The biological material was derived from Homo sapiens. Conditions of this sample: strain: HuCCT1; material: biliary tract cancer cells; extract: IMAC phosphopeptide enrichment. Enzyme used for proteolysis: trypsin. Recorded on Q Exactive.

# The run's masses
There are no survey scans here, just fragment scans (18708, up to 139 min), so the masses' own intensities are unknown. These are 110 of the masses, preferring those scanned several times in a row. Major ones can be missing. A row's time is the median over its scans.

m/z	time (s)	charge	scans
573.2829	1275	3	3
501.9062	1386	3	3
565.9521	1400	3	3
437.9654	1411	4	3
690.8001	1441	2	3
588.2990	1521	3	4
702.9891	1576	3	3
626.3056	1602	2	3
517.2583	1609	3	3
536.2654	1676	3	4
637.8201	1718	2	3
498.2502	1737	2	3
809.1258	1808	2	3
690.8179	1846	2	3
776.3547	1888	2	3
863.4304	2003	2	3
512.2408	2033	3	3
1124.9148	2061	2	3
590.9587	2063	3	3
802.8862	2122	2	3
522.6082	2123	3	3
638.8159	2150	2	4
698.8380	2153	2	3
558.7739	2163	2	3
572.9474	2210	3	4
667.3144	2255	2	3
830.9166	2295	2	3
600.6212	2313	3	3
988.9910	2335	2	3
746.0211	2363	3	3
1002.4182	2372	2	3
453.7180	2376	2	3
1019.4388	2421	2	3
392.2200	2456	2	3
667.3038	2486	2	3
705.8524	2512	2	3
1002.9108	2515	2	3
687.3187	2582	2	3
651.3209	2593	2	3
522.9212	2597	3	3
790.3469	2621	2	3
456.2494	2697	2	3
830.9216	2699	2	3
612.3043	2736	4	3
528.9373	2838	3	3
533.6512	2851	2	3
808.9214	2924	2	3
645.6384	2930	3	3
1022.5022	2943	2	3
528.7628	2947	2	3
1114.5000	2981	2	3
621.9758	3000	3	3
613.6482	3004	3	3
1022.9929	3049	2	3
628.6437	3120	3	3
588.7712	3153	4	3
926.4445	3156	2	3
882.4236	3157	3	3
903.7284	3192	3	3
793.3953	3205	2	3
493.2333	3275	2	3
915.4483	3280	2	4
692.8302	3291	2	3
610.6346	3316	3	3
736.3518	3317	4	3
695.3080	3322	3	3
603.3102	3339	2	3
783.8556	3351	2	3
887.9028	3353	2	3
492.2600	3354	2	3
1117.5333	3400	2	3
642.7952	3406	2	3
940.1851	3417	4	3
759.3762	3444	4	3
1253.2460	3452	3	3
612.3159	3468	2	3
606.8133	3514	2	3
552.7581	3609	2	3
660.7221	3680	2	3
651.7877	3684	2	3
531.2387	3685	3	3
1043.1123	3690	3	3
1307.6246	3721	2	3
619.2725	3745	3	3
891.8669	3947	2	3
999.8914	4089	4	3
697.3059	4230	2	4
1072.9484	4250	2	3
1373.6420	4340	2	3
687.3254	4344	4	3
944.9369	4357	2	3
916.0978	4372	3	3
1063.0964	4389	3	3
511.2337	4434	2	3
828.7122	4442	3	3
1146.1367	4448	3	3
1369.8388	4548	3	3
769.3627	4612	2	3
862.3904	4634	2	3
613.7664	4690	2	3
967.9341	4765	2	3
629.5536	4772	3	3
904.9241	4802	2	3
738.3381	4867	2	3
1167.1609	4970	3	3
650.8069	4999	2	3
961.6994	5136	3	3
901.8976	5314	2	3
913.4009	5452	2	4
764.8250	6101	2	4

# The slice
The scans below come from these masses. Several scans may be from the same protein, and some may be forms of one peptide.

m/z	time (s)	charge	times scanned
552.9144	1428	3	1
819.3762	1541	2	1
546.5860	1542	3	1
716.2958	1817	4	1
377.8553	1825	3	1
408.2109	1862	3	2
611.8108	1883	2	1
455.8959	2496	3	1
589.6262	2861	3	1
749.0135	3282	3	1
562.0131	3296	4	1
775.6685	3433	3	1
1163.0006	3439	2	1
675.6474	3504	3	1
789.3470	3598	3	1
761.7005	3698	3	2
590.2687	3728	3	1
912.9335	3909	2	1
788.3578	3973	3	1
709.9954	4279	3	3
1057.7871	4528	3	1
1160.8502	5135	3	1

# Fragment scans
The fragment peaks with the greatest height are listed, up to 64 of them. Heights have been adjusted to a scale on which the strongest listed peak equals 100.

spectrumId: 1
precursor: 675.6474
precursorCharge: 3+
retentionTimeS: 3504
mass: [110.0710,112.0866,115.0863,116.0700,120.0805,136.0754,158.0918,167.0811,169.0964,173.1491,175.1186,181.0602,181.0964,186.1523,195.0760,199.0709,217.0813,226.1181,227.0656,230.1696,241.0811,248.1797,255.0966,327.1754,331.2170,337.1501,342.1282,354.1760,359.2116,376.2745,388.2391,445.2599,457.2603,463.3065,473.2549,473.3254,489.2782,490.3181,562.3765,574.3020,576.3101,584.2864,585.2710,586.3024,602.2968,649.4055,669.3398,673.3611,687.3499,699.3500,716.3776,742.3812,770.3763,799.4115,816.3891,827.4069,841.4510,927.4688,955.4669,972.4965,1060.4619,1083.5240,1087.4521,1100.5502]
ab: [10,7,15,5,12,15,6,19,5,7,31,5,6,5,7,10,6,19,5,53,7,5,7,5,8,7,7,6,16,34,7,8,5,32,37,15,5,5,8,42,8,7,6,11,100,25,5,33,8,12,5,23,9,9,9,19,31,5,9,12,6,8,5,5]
Top hit: [+229.1629]-ENEPQQMVS[+79.9663]PSNSLR (secure, 99%)
From: Zinc finger protein 106 (ZNF106, Q9H2Y7)
Interpreted peaks:
- b3, 602.30
- whole tag, 230.17
- a3, 574.30
- b2, 473.25
- y6, 673.36
- y8-H3PO4, 841.45
- y1, 175.12
- y7-H3PO4, 742.38
- internal-PQ, 226.12
- b5, 827.41
- b1, 359.21
- y9-H3PO4, 972.50
- b4, 699.35
- b6, 955.47
- a5, 799.41
- a2, 445.26
- y5, 576.31
- a1, 331.22
- R-NH3 immonium, 112.09
- b3-H2O, 584.29
- b3-NH3, 585.27
- y1-NH3, 158.09
- internal-PQQ, 354.18
- y4, 489.28
- a6, 927.47
- y10-H3PO4, 1100.55

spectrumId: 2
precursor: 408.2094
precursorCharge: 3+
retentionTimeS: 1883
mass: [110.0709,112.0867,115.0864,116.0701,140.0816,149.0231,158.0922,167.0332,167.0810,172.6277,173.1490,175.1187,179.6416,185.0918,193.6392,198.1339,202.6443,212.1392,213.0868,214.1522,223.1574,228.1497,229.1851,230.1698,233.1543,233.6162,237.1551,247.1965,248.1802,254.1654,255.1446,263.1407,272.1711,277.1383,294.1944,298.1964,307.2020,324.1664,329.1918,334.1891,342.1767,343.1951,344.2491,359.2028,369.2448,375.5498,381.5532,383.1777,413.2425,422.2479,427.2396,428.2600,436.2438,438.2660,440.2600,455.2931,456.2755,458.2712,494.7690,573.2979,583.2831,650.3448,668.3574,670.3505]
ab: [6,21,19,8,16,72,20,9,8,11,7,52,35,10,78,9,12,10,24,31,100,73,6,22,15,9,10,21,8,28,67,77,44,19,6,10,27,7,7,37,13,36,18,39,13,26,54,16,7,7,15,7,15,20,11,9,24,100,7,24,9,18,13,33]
Top hit: [+229.1629]-RS[+79.9663]PDVSPR (secure, 99%)
From: Isoform 2 of Solute carrier family 35 member F3 (SLC35F3, Q8IY50-2)
Interpreted peaks:
- y4, 458.27
- b1^2+, 193.64
- b2-H3PO4^2+, 228.15
- y2-NH3, 255.14
- y1, 175.12
- y2, 272.17
- y3, 359.20
- b4-H3PO4^2+, 334.19
- y6, 670.35
- parent-H3PO4^3+, 375.55
- y5, 573.30
- internal-PD, 213.09
- whole tag, 230.17
- R-NH3 immonium, 112.09
- y1-NH3, 158.09
- b2^2+, 277.14
- b4^2+, 383.18
- b6-H3PO4^2+, 427.24
- y3-NH3, 342.18
- y4-H2O, 440.26
- internal-SP, 185.09
- b2-H3PO4, 455.29
- internal-SP-H2O, 167.08

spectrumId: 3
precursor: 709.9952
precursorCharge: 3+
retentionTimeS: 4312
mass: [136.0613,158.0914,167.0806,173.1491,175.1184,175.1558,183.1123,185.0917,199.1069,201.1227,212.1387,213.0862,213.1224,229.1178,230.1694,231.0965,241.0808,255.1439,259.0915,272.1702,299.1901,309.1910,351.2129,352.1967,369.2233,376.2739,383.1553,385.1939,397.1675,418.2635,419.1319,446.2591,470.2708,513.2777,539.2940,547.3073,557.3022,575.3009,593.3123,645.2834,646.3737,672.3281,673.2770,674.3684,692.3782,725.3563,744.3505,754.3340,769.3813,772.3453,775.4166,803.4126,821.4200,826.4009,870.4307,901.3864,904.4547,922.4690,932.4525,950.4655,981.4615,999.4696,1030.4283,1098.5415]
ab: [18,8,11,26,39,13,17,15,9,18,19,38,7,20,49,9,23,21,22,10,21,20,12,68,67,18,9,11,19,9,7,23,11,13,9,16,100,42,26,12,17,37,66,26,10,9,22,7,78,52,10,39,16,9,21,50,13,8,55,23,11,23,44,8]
Top hit: [+229.1629]-S[+79.9663]FEVEEVETPNSTPPR selected as M+1 (secure, 98%)
From: Septin-9 (SEPTIN9, Q9UHD8)
Interpreted peaks:
- y5, 557.30
- y3-NH3, 352.20
- y3, 369.22
- b3, 673.28
- b6-H3PO4, 932.45
- b4, 772.35
- b5, 901.39
- whole tag, 230.17
- b6, 1030.43
- b3-H3PO4, 575.30
- y1, 175.12
- b5-H3PO4, 803.41
- internal-ET-H2O, 213.09
- b4-H3PO4, 674.37
- b2-H3PO4, 446.26
- internal-EE-H2O, 241.08
- internal-EE, 259.09
- a4, 744.35
- y2-NH3, 255.14
- internal-EV, 229.12
- b1, 397.17
- internal-EV-CO, 201.12
- y3-H2O, 351.21
- a3, 645.28
- y4, 470.27
- y9-NH3, 981.46
- y2, 272.17
- internal-ET, 231.10
- y5-H2O, 539.29
- internal-TP, 199.11
- y1-NH3, 158.09
- b4-H2O, 754.33

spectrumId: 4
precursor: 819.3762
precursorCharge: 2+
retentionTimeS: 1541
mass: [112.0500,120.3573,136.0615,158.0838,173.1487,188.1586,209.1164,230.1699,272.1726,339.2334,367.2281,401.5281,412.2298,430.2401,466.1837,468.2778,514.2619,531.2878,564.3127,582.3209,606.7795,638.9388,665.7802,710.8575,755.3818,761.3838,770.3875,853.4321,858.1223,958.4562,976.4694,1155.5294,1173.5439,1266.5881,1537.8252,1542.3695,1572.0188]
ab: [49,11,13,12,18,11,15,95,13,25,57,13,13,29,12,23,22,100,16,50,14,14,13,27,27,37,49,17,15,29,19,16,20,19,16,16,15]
Top hit: [+229.1629]-HTNPSSSS[+79.9663]PGTRT (probable, 85%) / [+229.1629]-HTNPSSS[+79.9663]SPGTRT (outside chance, 5%)
The doubt is over which residue is modified.
From: Transforming growth factor-beta receptor-associated protein 1 (TGFBRAP1, Q8WUH2)
Interpreted peaks (first sequence):
- y5, 531.29
- whole tag, 230.17
- b1, 367.23
- b3, 582.32
- parent-H3PO4^2+, 770.39
- y10-H3PO4, 958.46
- b12-H3PO4^2+, 710.86
- a1, 339.23
- b2, 468.28
- y5-NH3, 514.26
- y12-H3PO4, 1173.54
- b6, 853.43
- b3-H2O, 564.31
- internal-PGTR, 412.23

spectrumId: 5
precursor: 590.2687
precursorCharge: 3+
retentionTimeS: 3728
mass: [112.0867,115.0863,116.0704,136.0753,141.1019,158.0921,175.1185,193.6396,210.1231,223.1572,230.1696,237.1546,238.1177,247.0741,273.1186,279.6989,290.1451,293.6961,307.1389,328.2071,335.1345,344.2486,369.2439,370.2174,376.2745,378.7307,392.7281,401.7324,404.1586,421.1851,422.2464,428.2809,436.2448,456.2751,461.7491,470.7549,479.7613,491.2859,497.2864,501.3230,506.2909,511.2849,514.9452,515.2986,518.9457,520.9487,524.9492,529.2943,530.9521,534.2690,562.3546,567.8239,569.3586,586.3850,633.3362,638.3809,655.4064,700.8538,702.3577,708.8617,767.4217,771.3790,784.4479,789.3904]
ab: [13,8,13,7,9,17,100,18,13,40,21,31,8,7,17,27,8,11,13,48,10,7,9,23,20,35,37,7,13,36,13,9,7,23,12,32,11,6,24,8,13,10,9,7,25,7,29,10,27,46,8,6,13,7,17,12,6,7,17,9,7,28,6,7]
Top hit: [+229.1629]-RSLS[+79.9663]ESS[+79.9663]VIMDR (secure, 98%)
From: Zinc finger protein 106 (ZNF106, Q9H2Y7)
Interpreted peaks:
- y1, 175.12
- b4-H3PO4^2+, 328.21
- y4, 534.27
- b5-H3PO4^2+, 392.73
- y3, 421.19
- b2^2+, 237.15
- b2-NH3, 456.28
- whole tag, 230.17
- b1^2+, 193.64
- y2-NH3, 273.12
- y6-H3PO4, 702.36
- y5, 633.34
- y1-NH3, 158.09
- y3-NH3, 404.16
- R-NH3 immonium, 112.09
- b3-NH3, 569.36
- b3^2+, 293.70
- y2, 290.15
- y7-H3PO4, 789.39
- b3, 586.39
- internal-MD, 247.07
- b6-H3PO4^2+, 436.24
- b5-H3PO4, 784.45
- b4-H3PO4, 655.41

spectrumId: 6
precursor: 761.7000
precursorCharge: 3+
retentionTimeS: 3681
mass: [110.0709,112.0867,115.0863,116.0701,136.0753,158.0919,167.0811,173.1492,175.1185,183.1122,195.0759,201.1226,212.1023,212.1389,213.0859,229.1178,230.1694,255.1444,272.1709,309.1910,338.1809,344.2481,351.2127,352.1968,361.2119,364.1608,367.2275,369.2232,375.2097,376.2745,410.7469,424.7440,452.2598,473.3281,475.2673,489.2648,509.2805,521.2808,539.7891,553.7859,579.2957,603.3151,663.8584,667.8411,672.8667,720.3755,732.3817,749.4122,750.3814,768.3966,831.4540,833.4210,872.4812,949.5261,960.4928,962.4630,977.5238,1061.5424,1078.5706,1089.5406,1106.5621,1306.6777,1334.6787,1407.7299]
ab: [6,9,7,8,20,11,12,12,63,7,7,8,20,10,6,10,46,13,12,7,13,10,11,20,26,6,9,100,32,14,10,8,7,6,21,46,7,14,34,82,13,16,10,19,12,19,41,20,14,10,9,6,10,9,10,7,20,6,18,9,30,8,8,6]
Top hit: [+229.1629]-RSFEVEEVETPNST[+79.9663]PPR (favoured, 75%) / [+229.1629]-RSFEVEEVET[+79.9663]PNSTPPR (outside chance, 20%)
The doubt is over which residue is modified.
From: Septin-9 (SEPTIN9, Q9UHD8)
Interpreted peaks (first sequence):
- y3, 369.22
- b7^2+, 553.79
- y1, 175.12
- b6^2+, 489.26
- whole tag, 230.17
- b4-NH3, 732.38
- b4^2+, 375.21
- b7, 1106.56
- internal-PN, 212.10
- y3-NH3, 352.20
- b4, 749.41
- b6, 977.52
- b9^2+, 667.84
- a7, 1078.57
- b8^2+, 603.32
- y7-H3PO4, 750.38
- y2-NH3, 255.14
- y2, 272.17
- y1-NH3, 158.09
- y3-H2O, 351.21
- b6-NH3, 960.49
- internal-EV, 229.12
- a6, 949.53
- b7-NH3, 1089.54
- R-NH3 immonium, 112.09
- b5-NH3, 831.45
- a9, 1306.68
- b9, 1334.68
- b5^2+, 424.74
- internal-EV-CO, 201.12
- y4-H3PO4, 452.26

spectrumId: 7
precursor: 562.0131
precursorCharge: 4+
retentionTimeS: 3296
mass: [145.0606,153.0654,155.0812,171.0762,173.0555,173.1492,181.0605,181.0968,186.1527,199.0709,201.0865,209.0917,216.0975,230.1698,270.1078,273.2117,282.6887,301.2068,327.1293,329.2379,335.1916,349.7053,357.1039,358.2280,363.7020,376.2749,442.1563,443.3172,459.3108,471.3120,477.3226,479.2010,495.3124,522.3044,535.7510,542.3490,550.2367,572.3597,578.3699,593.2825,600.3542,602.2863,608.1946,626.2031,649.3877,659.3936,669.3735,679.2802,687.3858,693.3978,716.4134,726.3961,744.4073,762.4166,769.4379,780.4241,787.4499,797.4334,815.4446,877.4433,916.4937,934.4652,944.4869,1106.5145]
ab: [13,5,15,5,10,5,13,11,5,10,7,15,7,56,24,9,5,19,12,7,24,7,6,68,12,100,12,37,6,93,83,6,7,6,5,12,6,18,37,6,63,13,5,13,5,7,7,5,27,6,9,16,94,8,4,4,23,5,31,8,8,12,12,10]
Top hit: [+229.1629]-AGLESGAEPGDGDS[+79.9663]DTTK[+229.1629] (secure, 99%)
From: H/ACA ribonucleoprotein complex subunit DKC1 (DKC1, O60832)
Interpreted peaks:
- y1, 376.27
- b6, 744.41
- b3, 471.31
- y2, 477.32
- b2, 358.23
- b4, 600.35
- whole tag, 230.17
- y3, 578.37
- a3, 443.32
- b7, 815.44
- b5, 687.39
- internal-PGD, 270.11
- a7, 787.45
- b1, 301.21
- a4, 572.36
- b6-H2O, 726.40
- internal-PG, 155.08
- internal-SG, 145.06
- y10-H3PO4^2+, 602.29
- internal-PGDG, 327.13
- y7-H3PO4, 934.47
- internal-PGDGD, 442.16
- b8, 944.49
- y9-H3PO4, 1106.51
- internal-GD, 173.06
- a6, 716.41
- a1, 273.21
- a8, 916.49
- y5-H3PO4, 762.42
- y6-H3PO4, 877.44
- a5, 659.39
- internal-AE, 201.09
- b5-H2O, 669.37
- internal-SGA, 216.10
- y2-H2O, 459.31
- y4, 693.40
- b7-H2O, 797.43

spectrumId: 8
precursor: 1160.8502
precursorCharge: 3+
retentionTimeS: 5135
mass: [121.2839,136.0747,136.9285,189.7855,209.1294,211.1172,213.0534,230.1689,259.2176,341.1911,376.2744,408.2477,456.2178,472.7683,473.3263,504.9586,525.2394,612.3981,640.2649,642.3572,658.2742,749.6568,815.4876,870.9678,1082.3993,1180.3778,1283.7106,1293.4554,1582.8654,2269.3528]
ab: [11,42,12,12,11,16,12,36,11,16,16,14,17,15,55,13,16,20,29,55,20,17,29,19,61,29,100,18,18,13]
Top hit: [+42.0106]-AARDS[+79.9663]DS[+79.9663]EEDLVSYGTGLEPLEEGERPK[+229.1629] (favoured, 70%) / [+42.0106]-AARDSDS[+79.9663]EEDLVS[+79.9663]YGTGLEPLEEGERPK[+229.1629] (outside chance, 10%)
The doubt is over which residue is modified.
From: G patch domain-containing protein 1 (GPATCH1, Q9BRR8), if the peptide is right
Interpreted peaks (first sequence):
- y9, 1283.71
- y9^2+, 642.36
- y2, 473.33
- Y immonium, 136.07
- whole tag, 230.17
- b6-H3PO4, 640.26
- y5, 815.49
- b10-H3PO4, 1180.38
- y3-NH3, 612.40
- y14^2+, 870.97
- b11-H3PO4, 1293.46
- y12, 1582.87
- b4, 456.22
- b3, 341.19
- y1, 376.27
- b5-H3PO4, 525.24
- y6^2+, 472.77
- y5^2+, 408.25

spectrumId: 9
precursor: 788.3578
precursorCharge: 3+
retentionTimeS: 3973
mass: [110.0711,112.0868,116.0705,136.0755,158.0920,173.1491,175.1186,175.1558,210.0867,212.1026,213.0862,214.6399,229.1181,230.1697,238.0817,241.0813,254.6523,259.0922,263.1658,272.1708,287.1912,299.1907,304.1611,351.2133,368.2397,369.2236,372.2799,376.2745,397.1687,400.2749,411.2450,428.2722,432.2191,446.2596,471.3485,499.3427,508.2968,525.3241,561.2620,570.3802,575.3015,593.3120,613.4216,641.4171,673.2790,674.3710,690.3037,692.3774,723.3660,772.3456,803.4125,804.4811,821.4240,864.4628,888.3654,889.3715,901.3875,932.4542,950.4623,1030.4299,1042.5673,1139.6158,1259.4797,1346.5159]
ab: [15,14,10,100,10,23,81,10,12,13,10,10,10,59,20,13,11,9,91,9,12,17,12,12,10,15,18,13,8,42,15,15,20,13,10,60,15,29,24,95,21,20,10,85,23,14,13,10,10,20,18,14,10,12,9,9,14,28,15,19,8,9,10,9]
Top hit: [+229.1629]-S[+79.9663]FEVEEVETPNST[+79.9663]PPRR (favoured, 65%) / [+229.1629]-S[+79.9663]FEVEEVET[+79.9663]PNSTPPRR (outside chance, 20%) / [+229.1629]-S[+79.9663]FEVEEVETPNS[+79.9663]TPPRR (outside chance, 10%)
The doubt is over which residue is modified.
From: Septin-9 (SEPTIN9, Q9UHD8)
Interpreted peaks (first sequence):
- y4^2+, 263.17
- y1, 175.12
- whole tag, 230.17
- y4, 525.32
- b6-H3PO4, 932.45
- b3, 673.28
- b3-H3PO4, 575.30
- b4, 772.35
- b6, 1030.43
- b5-H3PO4, 803.41
- y4-NH3, 508.30
- y3, 428.27
- y3-NH3, 411.25
- b5, 901.39
- b4-H3PO4, 674.37
- R-NH3 immonium, 112.09
- b2-H3PO4, 446.26
- internal-PPR, 351.21
- y4-NH3^2+, 254.65
- y1-NH3, 158.09
- y3^2+, 214.64
- b1, 397.17

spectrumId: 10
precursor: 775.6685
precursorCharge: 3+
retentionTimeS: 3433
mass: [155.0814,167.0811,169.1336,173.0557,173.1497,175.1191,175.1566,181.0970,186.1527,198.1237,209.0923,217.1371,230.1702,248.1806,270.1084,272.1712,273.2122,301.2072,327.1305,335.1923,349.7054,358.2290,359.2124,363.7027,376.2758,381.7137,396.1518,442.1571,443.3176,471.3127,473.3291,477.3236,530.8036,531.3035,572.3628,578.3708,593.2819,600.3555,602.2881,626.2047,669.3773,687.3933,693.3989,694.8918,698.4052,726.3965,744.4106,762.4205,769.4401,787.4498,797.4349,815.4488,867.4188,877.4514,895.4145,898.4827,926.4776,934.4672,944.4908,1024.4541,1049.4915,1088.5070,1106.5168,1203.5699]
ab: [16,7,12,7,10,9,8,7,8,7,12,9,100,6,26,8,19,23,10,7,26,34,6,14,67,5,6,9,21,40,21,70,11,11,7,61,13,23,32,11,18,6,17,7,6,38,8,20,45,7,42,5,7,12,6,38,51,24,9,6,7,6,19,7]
Relative to scan 7, this peptide measures about 79.96 Da heavier. Shared peaks include that scan's b1, b2, b3, b4, y1, y2, y3 and y4. Shifted by that mass: scan 7's b7 to 895.41, b8 to 1024.45.
Top hit: [+229.1629]-AGLES[+79.9663]GAEPGDGDS[+79.9663]DTTK[+229.1629] (secure, 99%)
From: H/ACA ribonucleoprotein complex subunit DKC1 (DKC1, O60832)
Interpreted peaks:
- whole tag, 230.17
- y2, 477.32
- y1, 376.28
- y3, 578.37
- b8-H3PO4, 926.48
- b7-H3PO4, 797.43
- b3, 471.31
- b6-H3PO4, 726.40
- b2, 358.23
- y10-H3PO4^2+, 602.29
- internal-PGD, 270.11
- y7-H3PO4, 934.47
- b4, 600.36
- b1, 301.21
- a3, 443.32
- y5-H3PO4, 762.42
- a1, 273.21
- y9-H3PO4, 1106.52
- b5-H3PO4, 669.38
- y4, 693.40
- internal-PG, 155.08
- y6-H3PO4, 877.45
- internal-PGDG, 327.13
- internal-PGDGD, 442.16
- y8-H3PO4, 1049.49
- y10-H3PO4, 1203.57
- internal-GD, 173.06
- a7, 867.42
- a4, 572.36
- b8, 1024.45
- b7, 895.41
- y5-H3PO4^2+, 381.71

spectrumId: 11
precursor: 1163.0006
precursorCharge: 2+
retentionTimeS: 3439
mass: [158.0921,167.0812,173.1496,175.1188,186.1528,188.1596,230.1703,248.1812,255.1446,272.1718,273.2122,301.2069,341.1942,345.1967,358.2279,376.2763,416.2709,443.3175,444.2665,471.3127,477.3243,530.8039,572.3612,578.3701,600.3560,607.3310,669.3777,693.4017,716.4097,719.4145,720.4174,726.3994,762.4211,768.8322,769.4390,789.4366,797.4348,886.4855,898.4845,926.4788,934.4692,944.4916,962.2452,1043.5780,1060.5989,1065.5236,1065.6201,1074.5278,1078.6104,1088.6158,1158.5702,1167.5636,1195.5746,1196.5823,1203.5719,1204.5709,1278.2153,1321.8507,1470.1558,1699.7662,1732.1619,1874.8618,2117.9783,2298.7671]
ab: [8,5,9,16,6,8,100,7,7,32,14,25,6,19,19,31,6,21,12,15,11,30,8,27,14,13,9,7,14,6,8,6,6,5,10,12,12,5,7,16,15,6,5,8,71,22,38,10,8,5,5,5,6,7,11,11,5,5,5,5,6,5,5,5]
The same neutral mass as scan 10, at another charge and at about the same time. The peaks in common include scan 10's b1, b2, b3, b4, y1, y2, y3 and y4.
Top hit: [+229.1629]-AGLES[+79.9663]GAEPGDGDS[+79.9663]DTTK[+229.1629] (secure, 99%)
From: H/ACA ribonucleoprotein complex subunit DKC1 (DKC1, O60832)
Interpreted peaks:
- whole tag, 230.17
- y1, 376.28
- y3, 578.37
- b1, 301.21
- a3, 443.32
- b2, 358.23
- b8-H3PO4, 926.48
- b3, 471.31
- y7-H3PO4, 934.47
- b4, 600.36
- a1, 273.21
- b7-H3PO4, 797.43
- y10-H3PO4 iso1, 1204.57
- y10-H3PO4, 1203.57
- y2, 477.32
- b5-H3PO4, 669.38
- a4, 572.36
- b11-H3PO4 iso1, 1196.58
- y4, 693.40
- y5-H3PO4, 762.42
- b6-H3PO4, 726.40
- b11-H3PO4, 1195.57

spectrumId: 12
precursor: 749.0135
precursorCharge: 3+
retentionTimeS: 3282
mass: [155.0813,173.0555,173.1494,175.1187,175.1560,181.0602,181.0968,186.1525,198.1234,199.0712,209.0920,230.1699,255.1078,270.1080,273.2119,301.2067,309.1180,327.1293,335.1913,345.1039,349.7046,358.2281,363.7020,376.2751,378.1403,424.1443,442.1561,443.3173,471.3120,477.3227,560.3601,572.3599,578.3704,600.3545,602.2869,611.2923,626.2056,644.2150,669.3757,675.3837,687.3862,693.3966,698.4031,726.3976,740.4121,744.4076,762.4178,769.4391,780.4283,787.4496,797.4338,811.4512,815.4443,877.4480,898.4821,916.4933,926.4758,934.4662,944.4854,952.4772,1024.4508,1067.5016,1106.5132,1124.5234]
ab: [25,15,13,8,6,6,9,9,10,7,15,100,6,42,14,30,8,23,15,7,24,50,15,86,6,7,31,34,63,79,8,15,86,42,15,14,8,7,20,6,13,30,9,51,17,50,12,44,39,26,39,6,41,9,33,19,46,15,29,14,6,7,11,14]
The same neutral mass as scan 7, in a different charge state and at about the same time. A modification may sit on another residue here, which would move the fragments between the two sites. Shared peaks include scan 7's b1, b2, b3, b4, y1, y2, y3 and y4.
Top hit: [+229.1629]-AGLES[+79.9663]GAEPGDGDSDTTK[+229.1629] (probable, 95%)
From: H/ACA ribonucleoprotein complex subunit DKC1 (DKC1, O60832)
Interpreted peaks:
- whole tag, 230.17
- y3, 578.37
- y1, 376.28
- y2, 477.32
- b3, 471.31
- b6-H3PO4, 726.40
- b2, 358.23
- b8-H3PO4, 926.48
- b4, 600.35
- internal-PGD, 270.11
- y5, 780.43
- b7-H3PO4, 797.43
- a3, 443.32
- internal-PGDGD, 442.16
- b1, 301.21
- y4, 693.40
- internal-PG, 155.08
- internal-PGDG, 327.13
- b5-H3PO4, 669.38
- y10-H2O^2+, 602.29
- y7-H2O, 934.47
- internal-GD, 173.06
- a4, 572.36
- a1, 273.21
- y9, 1124.52
- y10^2+, 611.29
- y7, 952.48
- y5-H2O, 762.42
- y9-H2O, 1106.51
- y6-H2O, 877.45
- y3-H2O, 560.36
- internal-GDGD, 345.10
- y8, 1067.50
- b8, 1024.45
- y4-H2O, 675.38

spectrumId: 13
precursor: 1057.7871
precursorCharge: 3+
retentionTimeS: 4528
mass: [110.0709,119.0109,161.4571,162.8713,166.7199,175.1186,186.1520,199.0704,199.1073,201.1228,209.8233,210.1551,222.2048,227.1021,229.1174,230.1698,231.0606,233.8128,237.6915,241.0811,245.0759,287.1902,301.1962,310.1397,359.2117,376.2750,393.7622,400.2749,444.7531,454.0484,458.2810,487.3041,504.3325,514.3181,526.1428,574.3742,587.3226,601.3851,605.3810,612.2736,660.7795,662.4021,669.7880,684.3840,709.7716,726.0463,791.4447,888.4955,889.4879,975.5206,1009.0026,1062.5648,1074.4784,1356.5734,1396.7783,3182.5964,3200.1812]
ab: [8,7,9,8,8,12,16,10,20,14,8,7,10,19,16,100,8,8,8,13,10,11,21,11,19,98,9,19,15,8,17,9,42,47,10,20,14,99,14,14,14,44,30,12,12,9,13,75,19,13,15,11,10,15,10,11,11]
Top hit: [+229.1629]-GLNTS[+79.9663]QES[+79.9663]DDDILDESSSPEGTQK[+229.1629] selected as M+1 (uncertain, 45%) / [+229.1629]-GLNT[+79.9663]SQES[+79.9663]DDDILDESSSPEGTQK[+229.1629] selected as M+1 (outside chance, 15%) / [+229.1629]-GLNTS[+79.9663]QESDDDILDES[+79.9663]SSPEGTQK[+229.1629] selected as M+1 (outside chance, 15%) / [+229.1629]-GLNTSQES[+79.9663]DDDILDES[+79.9663]SSPEGTQK[+229.1629] selected as M+1 (outside chance, 10%)
The doubt is over which residue is modified.
From: Rho guanine nucleotide exchange factor 16 (ARHGEF16, Q5VV41)
Interpreted peaks (first sequence):
- whole tag, 230.17
- y1, 376.28
- y6, 888.50
- b3, 514.32
- y4, 662.40
- y2, 504.33
- b2, 400.27
- y6^2+, 444.75
- y3, 605.38
- y5, 791.44
- y7, 975.52
- b5-H3PO4, 684.38
- b1, 287.19
- y8, 1062.56
- y2-NH3, 487.30

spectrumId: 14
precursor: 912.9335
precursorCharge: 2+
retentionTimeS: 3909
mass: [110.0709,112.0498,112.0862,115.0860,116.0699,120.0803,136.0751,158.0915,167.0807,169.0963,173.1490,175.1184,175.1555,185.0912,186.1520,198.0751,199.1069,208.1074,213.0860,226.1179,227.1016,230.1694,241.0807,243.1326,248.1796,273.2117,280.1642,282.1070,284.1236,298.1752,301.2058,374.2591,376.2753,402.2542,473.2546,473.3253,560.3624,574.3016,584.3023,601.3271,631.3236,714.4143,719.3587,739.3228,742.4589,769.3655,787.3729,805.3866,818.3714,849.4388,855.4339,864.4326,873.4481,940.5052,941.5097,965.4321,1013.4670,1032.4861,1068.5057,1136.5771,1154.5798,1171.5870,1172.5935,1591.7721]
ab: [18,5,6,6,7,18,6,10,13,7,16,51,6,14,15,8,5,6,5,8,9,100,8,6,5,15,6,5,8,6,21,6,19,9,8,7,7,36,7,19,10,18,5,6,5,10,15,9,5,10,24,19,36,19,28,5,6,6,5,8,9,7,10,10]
Top hit: [+229.1629]-ATGDGSS[+79.9663]PELPSLER (favoured, 80%) / [+229.1629]-ATGDGS[+79.9663]SPELPSLER (outside chance, 20%)
The doubt is over which residue is modified.
From: Zinc finger protein 106 (ZNF106, Q9H2Y7)
Interpreted peaks (first sequence):
- whole tag, 230.17
- y1, 175.12
- b4, 574.30
- b1, 301.21
- y8, 940.51
- y5, 601.33
- y6, 714.41
- b7-H3PO4, 787.37
- a1, 273.21
- b5, 631.32
- y1-NH3, 158.09
- b2, 402.25
- y5-NH3, 584.30
- a2, 374.26
- internal-LPS-H2O, 280.16
- R-NH3 immonium, 112.09
- b9-H3PO4, 1013.47
- internal-LPS, 298.18

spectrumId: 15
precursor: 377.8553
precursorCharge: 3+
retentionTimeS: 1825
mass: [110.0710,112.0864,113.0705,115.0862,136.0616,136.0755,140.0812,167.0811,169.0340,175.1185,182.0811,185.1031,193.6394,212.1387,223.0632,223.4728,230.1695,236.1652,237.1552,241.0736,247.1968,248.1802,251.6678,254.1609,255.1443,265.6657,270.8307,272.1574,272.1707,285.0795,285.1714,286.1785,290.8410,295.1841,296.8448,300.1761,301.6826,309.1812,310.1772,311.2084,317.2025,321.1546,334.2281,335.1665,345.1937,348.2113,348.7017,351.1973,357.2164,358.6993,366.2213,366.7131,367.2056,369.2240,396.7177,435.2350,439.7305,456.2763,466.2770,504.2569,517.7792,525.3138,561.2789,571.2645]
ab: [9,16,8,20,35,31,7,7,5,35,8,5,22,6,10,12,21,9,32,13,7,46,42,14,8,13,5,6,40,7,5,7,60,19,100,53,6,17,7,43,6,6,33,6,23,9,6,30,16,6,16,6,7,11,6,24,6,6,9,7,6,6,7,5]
Top hit: [+229.1629]-SRGS[+79.9663]PYR (uncertain, 50%)
From: Isoform 3 of GPN-loop GTPase 3 (GPN3, Q9UHW5-3) (or a close relative), if the peptide is right
Interpreted peaks:
- b4-H3PO4^2+, 300.18
- y1, 175.12
- b2^2+, 237.16
- Y immonium, 136.08
- y3, 435.24
- parent-H3PO4^3+, 345.19
- whole tag, 230.17
- R-NH3 immonium, 112.09
- b3^2+, 265.67
- y5-H3PO4, 561.28
- y4-H3PO4, 504.26
- b5-H3PO4^2+, 348.70
- b2-NH3, 456.28
- b1, 317.20
- y2-NH3, 321.15

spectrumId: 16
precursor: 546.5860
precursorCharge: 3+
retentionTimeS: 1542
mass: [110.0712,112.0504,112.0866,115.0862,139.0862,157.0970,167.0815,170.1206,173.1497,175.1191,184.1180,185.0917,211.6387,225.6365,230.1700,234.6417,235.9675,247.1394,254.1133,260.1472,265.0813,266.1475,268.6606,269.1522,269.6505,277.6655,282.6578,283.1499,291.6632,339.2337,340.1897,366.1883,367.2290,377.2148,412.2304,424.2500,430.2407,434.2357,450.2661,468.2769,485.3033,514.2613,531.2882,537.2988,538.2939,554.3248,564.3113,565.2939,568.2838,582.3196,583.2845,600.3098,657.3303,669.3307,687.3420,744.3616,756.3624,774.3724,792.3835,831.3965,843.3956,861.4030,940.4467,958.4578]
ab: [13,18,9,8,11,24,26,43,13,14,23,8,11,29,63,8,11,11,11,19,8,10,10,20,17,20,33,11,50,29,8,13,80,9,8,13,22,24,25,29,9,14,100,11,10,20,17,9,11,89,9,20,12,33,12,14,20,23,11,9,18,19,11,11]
The same neutral mass as scan 4, at another charge and at about the same time. The peaks in common include that scan's b1, b2, b3 and y5.
Top hit: [+229.1629]-HTNPSSSS[+79.9663]PGTRT (probable, 85%) / [+229.1629]-HTNPS[+79.9663]SSSPGTRT (outside chance, 5%) / [+229.1629]-HTNPSSS[+79.9663]SPGTRT (outside chance, 5%)
The doubt is over which residue is modified.
From: Transforming growth factor-beta receptor-associated protein 1 (TGFBRAP1, Q8WUH2)
Interpreted peaks (first sequence):
- y5, 531.29
- b3, 582.32
- b1, 367.23
- whole tag, 230.17
- b3^2+, 291.66
- b3-H2O^2+, 282.66
- a1, 339.23
- b2-H2O^2+, 225.64
- b2, 468.28
- internal-PS-H2O, 167.08
- b2-H2O, 450.27
- y4, 434.24
- internal-PS-CO, 157.10
- b1^2+, 184.12
- y8-H3PO4, 774.37
- y6-H3PO4, 600.31
- a3, 554.32
- y9-H3PO4, 861.40
- b3-H2O, 564.31
- y5-NH3, 514.26
- H immonium, 110.07
- y7-H3PO4, 687.34
- b3-NH3^2+, 283.15
- y10-H3PO4, 958.46
- y5^2+, 266.15
- b3-NH3, 565.29
- y3, 377.21
- R-NH3 immonium, 112.09
- b2^2+, 234.64
- internal-PGTR, 412.23
- internal-PS, 185.09
- b4^2+, 340.19

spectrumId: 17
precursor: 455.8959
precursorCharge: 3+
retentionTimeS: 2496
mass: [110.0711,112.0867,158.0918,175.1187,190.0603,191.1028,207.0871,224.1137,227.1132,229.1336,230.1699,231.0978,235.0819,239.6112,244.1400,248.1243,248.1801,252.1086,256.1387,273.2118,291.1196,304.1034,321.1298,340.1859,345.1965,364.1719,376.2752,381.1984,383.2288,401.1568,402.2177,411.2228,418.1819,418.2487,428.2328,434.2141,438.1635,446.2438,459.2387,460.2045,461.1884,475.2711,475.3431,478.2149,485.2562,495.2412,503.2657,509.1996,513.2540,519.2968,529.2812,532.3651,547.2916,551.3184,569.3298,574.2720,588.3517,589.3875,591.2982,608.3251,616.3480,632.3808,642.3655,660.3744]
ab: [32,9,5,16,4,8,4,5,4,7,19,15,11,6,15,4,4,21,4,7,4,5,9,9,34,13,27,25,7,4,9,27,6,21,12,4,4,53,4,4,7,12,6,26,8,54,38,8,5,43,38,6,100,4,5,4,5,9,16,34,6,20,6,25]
Top hit: [+229.1629]-DTTIINHS[+79.9663]R (secure, 99%)
From: Angiomotin-like protein 1 (AMOTL1, Q8IY63)
Interpreted peaks:
- b3, 547.29
- y4-H3PO4, 495.24
- b2, 446.24
- a3, 519.30
- b3-H2O, 529.28
- y5-H3PO4, 608.33
- b1, 345.20
- H immonium, 110.07
- b4, 660.37
- y3-H3PO4, 381.20
- internal-NH, 252.11
- a2, 418.25
- a4, 632.38
- whole tag, 230.17
- y1, 175.12
- y2-H3PO4, 244.14
- b2-H2O, 428.23
- R-NH3 immonium, 112.09
- y3-H3PO4^2+, 191.10
- b4-H2O, 642.37
- internal-NH-CO, 224.11
- y1-NH3, 158.09
- y4-H3PO4^2+, 248.12

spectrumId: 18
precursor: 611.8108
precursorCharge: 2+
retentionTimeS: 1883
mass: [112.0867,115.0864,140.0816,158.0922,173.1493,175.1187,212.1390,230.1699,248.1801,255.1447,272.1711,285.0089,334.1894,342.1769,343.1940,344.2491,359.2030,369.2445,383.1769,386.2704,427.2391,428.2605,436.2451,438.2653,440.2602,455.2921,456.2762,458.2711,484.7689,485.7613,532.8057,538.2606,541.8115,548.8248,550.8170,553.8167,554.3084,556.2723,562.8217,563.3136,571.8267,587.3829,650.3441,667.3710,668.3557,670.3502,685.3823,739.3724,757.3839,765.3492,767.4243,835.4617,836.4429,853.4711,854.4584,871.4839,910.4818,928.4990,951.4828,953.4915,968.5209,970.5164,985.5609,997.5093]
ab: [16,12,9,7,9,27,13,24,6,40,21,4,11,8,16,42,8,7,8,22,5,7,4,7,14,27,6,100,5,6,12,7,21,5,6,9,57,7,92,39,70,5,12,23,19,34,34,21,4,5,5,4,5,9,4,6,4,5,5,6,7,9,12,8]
Same neutral mass as scan 2, at another charge and at about the same time. Shared peaks include scan 2's b4^2+, y1, y2, y3, y4 and y6.
Top hit: [+229.1629]-RS[+79.9663]PDVSPR (secure, 99%)
From: Isoform 2 of Solute carrier family 35 member F3 (SLC35F3, Q8IY50-2)
Interpreted peaks:
- y4, 458.27
- parent-H3PO4^2+, 562.82
- y2-NH3, 255.14
- y6, 670.35
- y1, 175.12
- b2-H3PO4, 455.29
- whole tag, 230.17
- b4-H3PO4, 667.37
- b1, 386.27
- y2, 272.17
- y7-H3PO4, 739.37
- R-NH3 immonium, 112.09
- y4-H2O, 440.26
- b4-H3PO4^2+, 334.19
- b6-H3PO4, 853.47
- y3, 359.20
- b4^2+, 383.18
- y3-NH3, 342.18
- y1-NH3, 158.09
- y5-NH3, 556.27
- b6-H3PO4^2+, 427.24
- b4, 765.35

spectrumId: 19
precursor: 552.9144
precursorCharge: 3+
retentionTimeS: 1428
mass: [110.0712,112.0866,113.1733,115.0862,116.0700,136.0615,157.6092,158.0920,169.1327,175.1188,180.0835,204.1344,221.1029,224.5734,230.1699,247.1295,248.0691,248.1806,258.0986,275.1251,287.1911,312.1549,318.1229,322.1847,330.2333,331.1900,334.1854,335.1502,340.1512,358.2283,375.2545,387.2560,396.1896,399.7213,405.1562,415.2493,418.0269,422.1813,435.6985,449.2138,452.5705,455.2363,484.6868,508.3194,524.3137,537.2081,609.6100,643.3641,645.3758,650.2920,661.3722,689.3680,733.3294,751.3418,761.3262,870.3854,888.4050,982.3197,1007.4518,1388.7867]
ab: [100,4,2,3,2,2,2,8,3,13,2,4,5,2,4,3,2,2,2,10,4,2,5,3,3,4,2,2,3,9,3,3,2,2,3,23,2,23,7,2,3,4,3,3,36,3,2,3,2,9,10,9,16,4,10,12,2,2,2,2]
Top hit: [+229.1629]-GAGHHHT[+79.9663]LDSC[+57.0215]R (secure, 99%)
From: Desmocollin-3 (DSC3, Q14574) (or a close relative), a common contaminant
Interpreted peaks:
- H immonium, 110.07
- b3, 415.25
- y3, 422.18
- y6-H3PO4, 733.33
- y1, 175.12
- y7-H3PO4, 870.39
- a5, 661.37
- internal-HH, 275.13
- b2, 358.23
- b5, 689.37
- y5, 650.29
- y1-NH3, 158.09
- y7-H3PO4^2+, 435.70
- y2-NH3, 318.12
- whole tag, 230.17
- R-NH3 immonium, 112.09
- b7-H3PO4^2+, 455.24
- b1, 287.19
- a3, 387.26
- y4, 537.21
- internal-HH-CO, 247.13
- y3-NH3, 405.16
- y7^2+, 484.69
- a2, 330.23
- internal-SC[+57.0215], 248.07
- y2, 335.15

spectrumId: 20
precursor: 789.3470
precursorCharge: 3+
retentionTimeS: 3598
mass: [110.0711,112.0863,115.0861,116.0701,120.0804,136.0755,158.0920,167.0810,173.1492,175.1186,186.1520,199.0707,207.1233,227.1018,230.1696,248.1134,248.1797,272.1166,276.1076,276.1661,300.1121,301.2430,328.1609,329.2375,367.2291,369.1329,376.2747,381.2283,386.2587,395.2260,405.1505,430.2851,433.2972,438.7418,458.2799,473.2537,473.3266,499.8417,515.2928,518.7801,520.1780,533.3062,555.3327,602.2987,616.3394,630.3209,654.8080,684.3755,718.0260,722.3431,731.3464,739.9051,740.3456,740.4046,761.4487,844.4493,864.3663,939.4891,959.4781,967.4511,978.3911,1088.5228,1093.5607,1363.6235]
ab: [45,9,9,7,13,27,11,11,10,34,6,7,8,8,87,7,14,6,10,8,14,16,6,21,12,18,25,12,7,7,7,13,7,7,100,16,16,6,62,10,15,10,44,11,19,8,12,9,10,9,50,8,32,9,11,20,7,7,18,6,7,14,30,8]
Top hit: [+229.1629]-VEPPHSS[+79.9663]HEDLTDGLS[+79.9663]TR (favoured, 65%) / [+229.1629]-VEPPHS[+79.9663]SHEDLTDGLS[+79.9663]TR (outside chance, 20%) / [+229.1629]-VEPPHSS[+79.9663]HEDLT[+79.9663]DGLSTR (outside chance, 5%)
The doubt is over which residue is modified.
From: Transmembrane protein 94 (TMEM94, Q12767)
Interpreted peaks (first sequence):
- b2, 458.28
- whole tag, 230.17
- y5-H3PO4, 515.29
- H immonium, 110.07
- b3, 555.33
- y1, 175.12
- b1, 329.24
- y8-H3PO4, 844.45
- y9-H3PO4, 959.48
- a1, 301.24
- b7-H3PO4^2+, 473.25
- y10-H3PO4, 1088.52
- a2, 430.29
- y1-NH3, 158.09
- R-NH3 immonium, 112.09
- y6-H3PO4, 630.32
- y2, 276.17
- internal-EP, 227.10
- b5^2+, 395.23
- b6^2+, 438.74

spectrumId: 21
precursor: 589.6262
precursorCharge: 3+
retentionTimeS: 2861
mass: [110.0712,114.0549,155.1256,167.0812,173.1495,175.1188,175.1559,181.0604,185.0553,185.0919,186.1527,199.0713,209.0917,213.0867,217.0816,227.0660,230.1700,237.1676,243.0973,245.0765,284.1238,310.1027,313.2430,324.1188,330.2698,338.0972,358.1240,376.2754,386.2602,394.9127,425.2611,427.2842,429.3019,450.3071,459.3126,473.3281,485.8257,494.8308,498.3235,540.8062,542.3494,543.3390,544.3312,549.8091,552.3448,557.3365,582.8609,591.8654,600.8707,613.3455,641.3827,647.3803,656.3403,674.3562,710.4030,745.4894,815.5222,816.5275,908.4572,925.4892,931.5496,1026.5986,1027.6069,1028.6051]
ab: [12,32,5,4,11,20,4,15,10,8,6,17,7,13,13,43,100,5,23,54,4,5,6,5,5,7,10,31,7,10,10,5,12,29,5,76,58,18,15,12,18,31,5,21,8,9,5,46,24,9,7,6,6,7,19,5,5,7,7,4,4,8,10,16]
Top hit: [+42.0106]-AEDEPDAK[+229.1629]S[+79.9663]PK[+229.1629] (secure, 99%)
From: DNA-binding protein RFX5 (RFX5, P48382)
Interpreted peaks:
- whole tag, 230.17
- y2, 473.33
- y5-H3PO4^2+, 485.83
- y7-H3PO4^2+, 591.87
- b1, 114.05
- y1, 376.28
- y6-H3PO4^2+, 543.34
- y4-H3PO4^2+, 450.31
- b2, 243.10
- y3-H3PO4, 542.35
- b3, 358.12
- internal-PDAK[+229.1629], 641.38
- internal-DAK[+229.1629], 544.33
- y2^2+, 237.17
- internal-PDA, 284.12

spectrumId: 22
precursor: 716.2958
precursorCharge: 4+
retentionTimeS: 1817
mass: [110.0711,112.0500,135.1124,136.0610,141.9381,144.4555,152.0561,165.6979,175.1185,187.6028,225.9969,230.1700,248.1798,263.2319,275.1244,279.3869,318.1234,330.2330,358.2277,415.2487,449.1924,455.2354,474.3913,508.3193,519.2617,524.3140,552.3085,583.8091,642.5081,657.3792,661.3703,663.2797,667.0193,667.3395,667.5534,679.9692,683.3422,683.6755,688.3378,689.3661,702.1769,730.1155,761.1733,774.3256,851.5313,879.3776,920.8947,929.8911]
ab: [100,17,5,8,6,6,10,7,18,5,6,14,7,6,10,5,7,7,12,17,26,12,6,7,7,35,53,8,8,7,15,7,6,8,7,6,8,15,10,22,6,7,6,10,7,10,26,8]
Compared with scan 19, this peptide measures about 1205.43 Da heavier. The peaks in common include that scan's b2, b3, b5 and y1.
Top hit: [+229.1629]-GAGHHHT[+79.9663]LDSC[+57.0215]RGGHT[+79.9663]EVDNC[+57.0215]R (uncertain, 50%) / [+229.1629]-GAGHHHT[+79.9663]LDS[+79.9663]C[+57.0215]RGGHTEVDNC[+57.0215]R (outside chance, 30%) / [+229.1629]-GAGHHHTLDS[+79.9663]C[+57.0215]RGGHT[+79.9663]EVDNC[+57.0215]R (outside chance, 5%)
The doubt is over which residue is modified.
From: Desmocollin-3 (DSC3, Q14574) (or a close relative), a common contaminant
Interpreted peaks (first sequence):
- H immonium, 110.07
- b4, 552.31
- a4, 524.31
- y3, 449.19
- b5, 689.37
- y1, 175.12
- b3, 415.25
- a5, 661.37
- whole tag, 230.17
- b2, 358.23
- b7-H3PO4^2+, 455.24
- y15-H3PO4^2+, 879.38
- internal-HH, 275.12
- y5, 663.28
- y2-NH3, 318.12
- a2, 330.23

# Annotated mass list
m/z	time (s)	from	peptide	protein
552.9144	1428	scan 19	[+229.1629]-GAGHHHT[+79.9663]LDSC[+57.0215]R	DSC3 (or a close relative), a contaminant
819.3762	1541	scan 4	[+229.1629]-HTNPSSSS[+79.9663]PGTRT (site uncertain)	TGFBRAP1
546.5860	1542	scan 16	[+229.1629]-HTNPSSSS[+79.9663]PGTRT (site uncertain)	TGFBRAP1
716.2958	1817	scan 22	[+229.1629]-GAGHHHT[+79.9663]LDSC[+57.0215]RGGHT[+79.9663]EVDNC[+57.0215]R (site uncertain)	DSC3 (or a close relative), a contaminant
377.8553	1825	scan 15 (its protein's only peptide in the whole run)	[+229.1629]-SRGS[+79.9663]PYR (uncertain)	GPN3 (or a close relative), if the peptide is right (rests on one peptide)
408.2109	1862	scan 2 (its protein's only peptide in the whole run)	[+229.1629]-RS[+79.9663]PDVSPR	SLC35F3 (rests on one peptide)
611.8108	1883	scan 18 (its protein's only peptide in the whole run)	[+229.1629]-RS[+79.9663]PDVSPR	SLC35F3 (rests on one peptide)
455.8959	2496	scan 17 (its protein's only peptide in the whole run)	[+229.1629]-DTTIINHS[+79.9663]R	AMOTL1 (rests on one peptide)
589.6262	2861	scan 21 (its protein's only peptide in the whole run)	[+42.0106]-AEDEPDAK[+229.1629]S[+79.9663]PK[+229.1629]	RFX5 (rests on one peptide)
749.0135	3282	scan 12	[+229.1629]-AGLES[+79.9663]GAEPGDGDSDTTK[+229.1629]	DKC1
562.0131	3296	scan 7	[+229.1629]-AGLESGAEPGDGDS[+79.9663]DTTK[+229.1629]	DKC1
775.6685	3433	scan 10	[+229.1629]-AGLES[+79.9663]GAEPGDGDS[+79.9663]DTTK[+229.1629]	DKC1
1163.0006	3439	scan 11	[+229.1629]-AGLES[+79.9663]GAEPGDGDS[+79.9663]DTTK[+229.1629]	DKC1
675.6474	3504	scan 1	[+229.1629]-ENEPQQMVS[+79.9663]PSNSLR	ZNF106
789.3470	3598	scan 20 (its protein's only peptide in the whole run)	[+229.1629]-VEPPHSS[+79.9663]HEDLTDGLS[+79.9663]TR (site uncertain)	TMEM94 (rests on one peptide)
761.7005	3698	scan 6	[+229.1629]-RSFEVEEVETPNST[+79.9663]PPR (site uncertain)	SEPTIN9
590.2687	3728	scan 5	[+229.1629]-RSLS[+79.9663]ESS[+79.9663]VIMDR	ZNF106
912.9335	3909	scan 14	[+229.1629]-ATGDGSS[+79.9663]PELPSLER (site uncertain)	ZNF106
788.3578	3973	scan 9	[+229.1629]-S[+79.9663]FEVEEVETPNST[+79.9663]PPRR (site uncertain)	SEPTIN9
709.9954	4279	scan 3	[+229.1629]-S[+79.9663]FEVEEVETPNSTPPR selected as M+1	SEPTIN9
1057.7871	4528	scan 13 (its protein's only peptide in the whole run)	[+229.1629]-GLNTS[+79.9663]QES[+79.9663]DDDILDESSSPEGTQK[+229.1629] selected as M+1 (site uncertain)	ARHGEF16 (rests on one peptide)
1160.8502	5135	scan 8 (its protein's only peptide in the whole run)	[+42.0106]-AARDS[+79.9663]DS[+79.9663]EEDLVSYGTGLEPLEEGERPK[+229.1629] (uncertain)	GPATCH1, if the peptide is right (rests on one peptide)

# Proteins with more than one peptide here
- Scans 1, 5 and 14: 3 peptides of Zinc finger protein 106 (ZNF106, Q9H2Y7). These scans cover residues 858-869, 885-899 and 1020-1034 of its 1883 residues.
- Scans 3, 6 and 9: 3 peptides of Septin-9 (SEPTIN9, Q9UHD8). These scans cover residues 29-46 of its 586 residues.
- Scans 19 and 22: 2 peptides of Desmocollin-3 (DSC3, Q14574), a common contaminant. These scans cover residues 794-815 of its 896 residues. Each could also come from a close relative.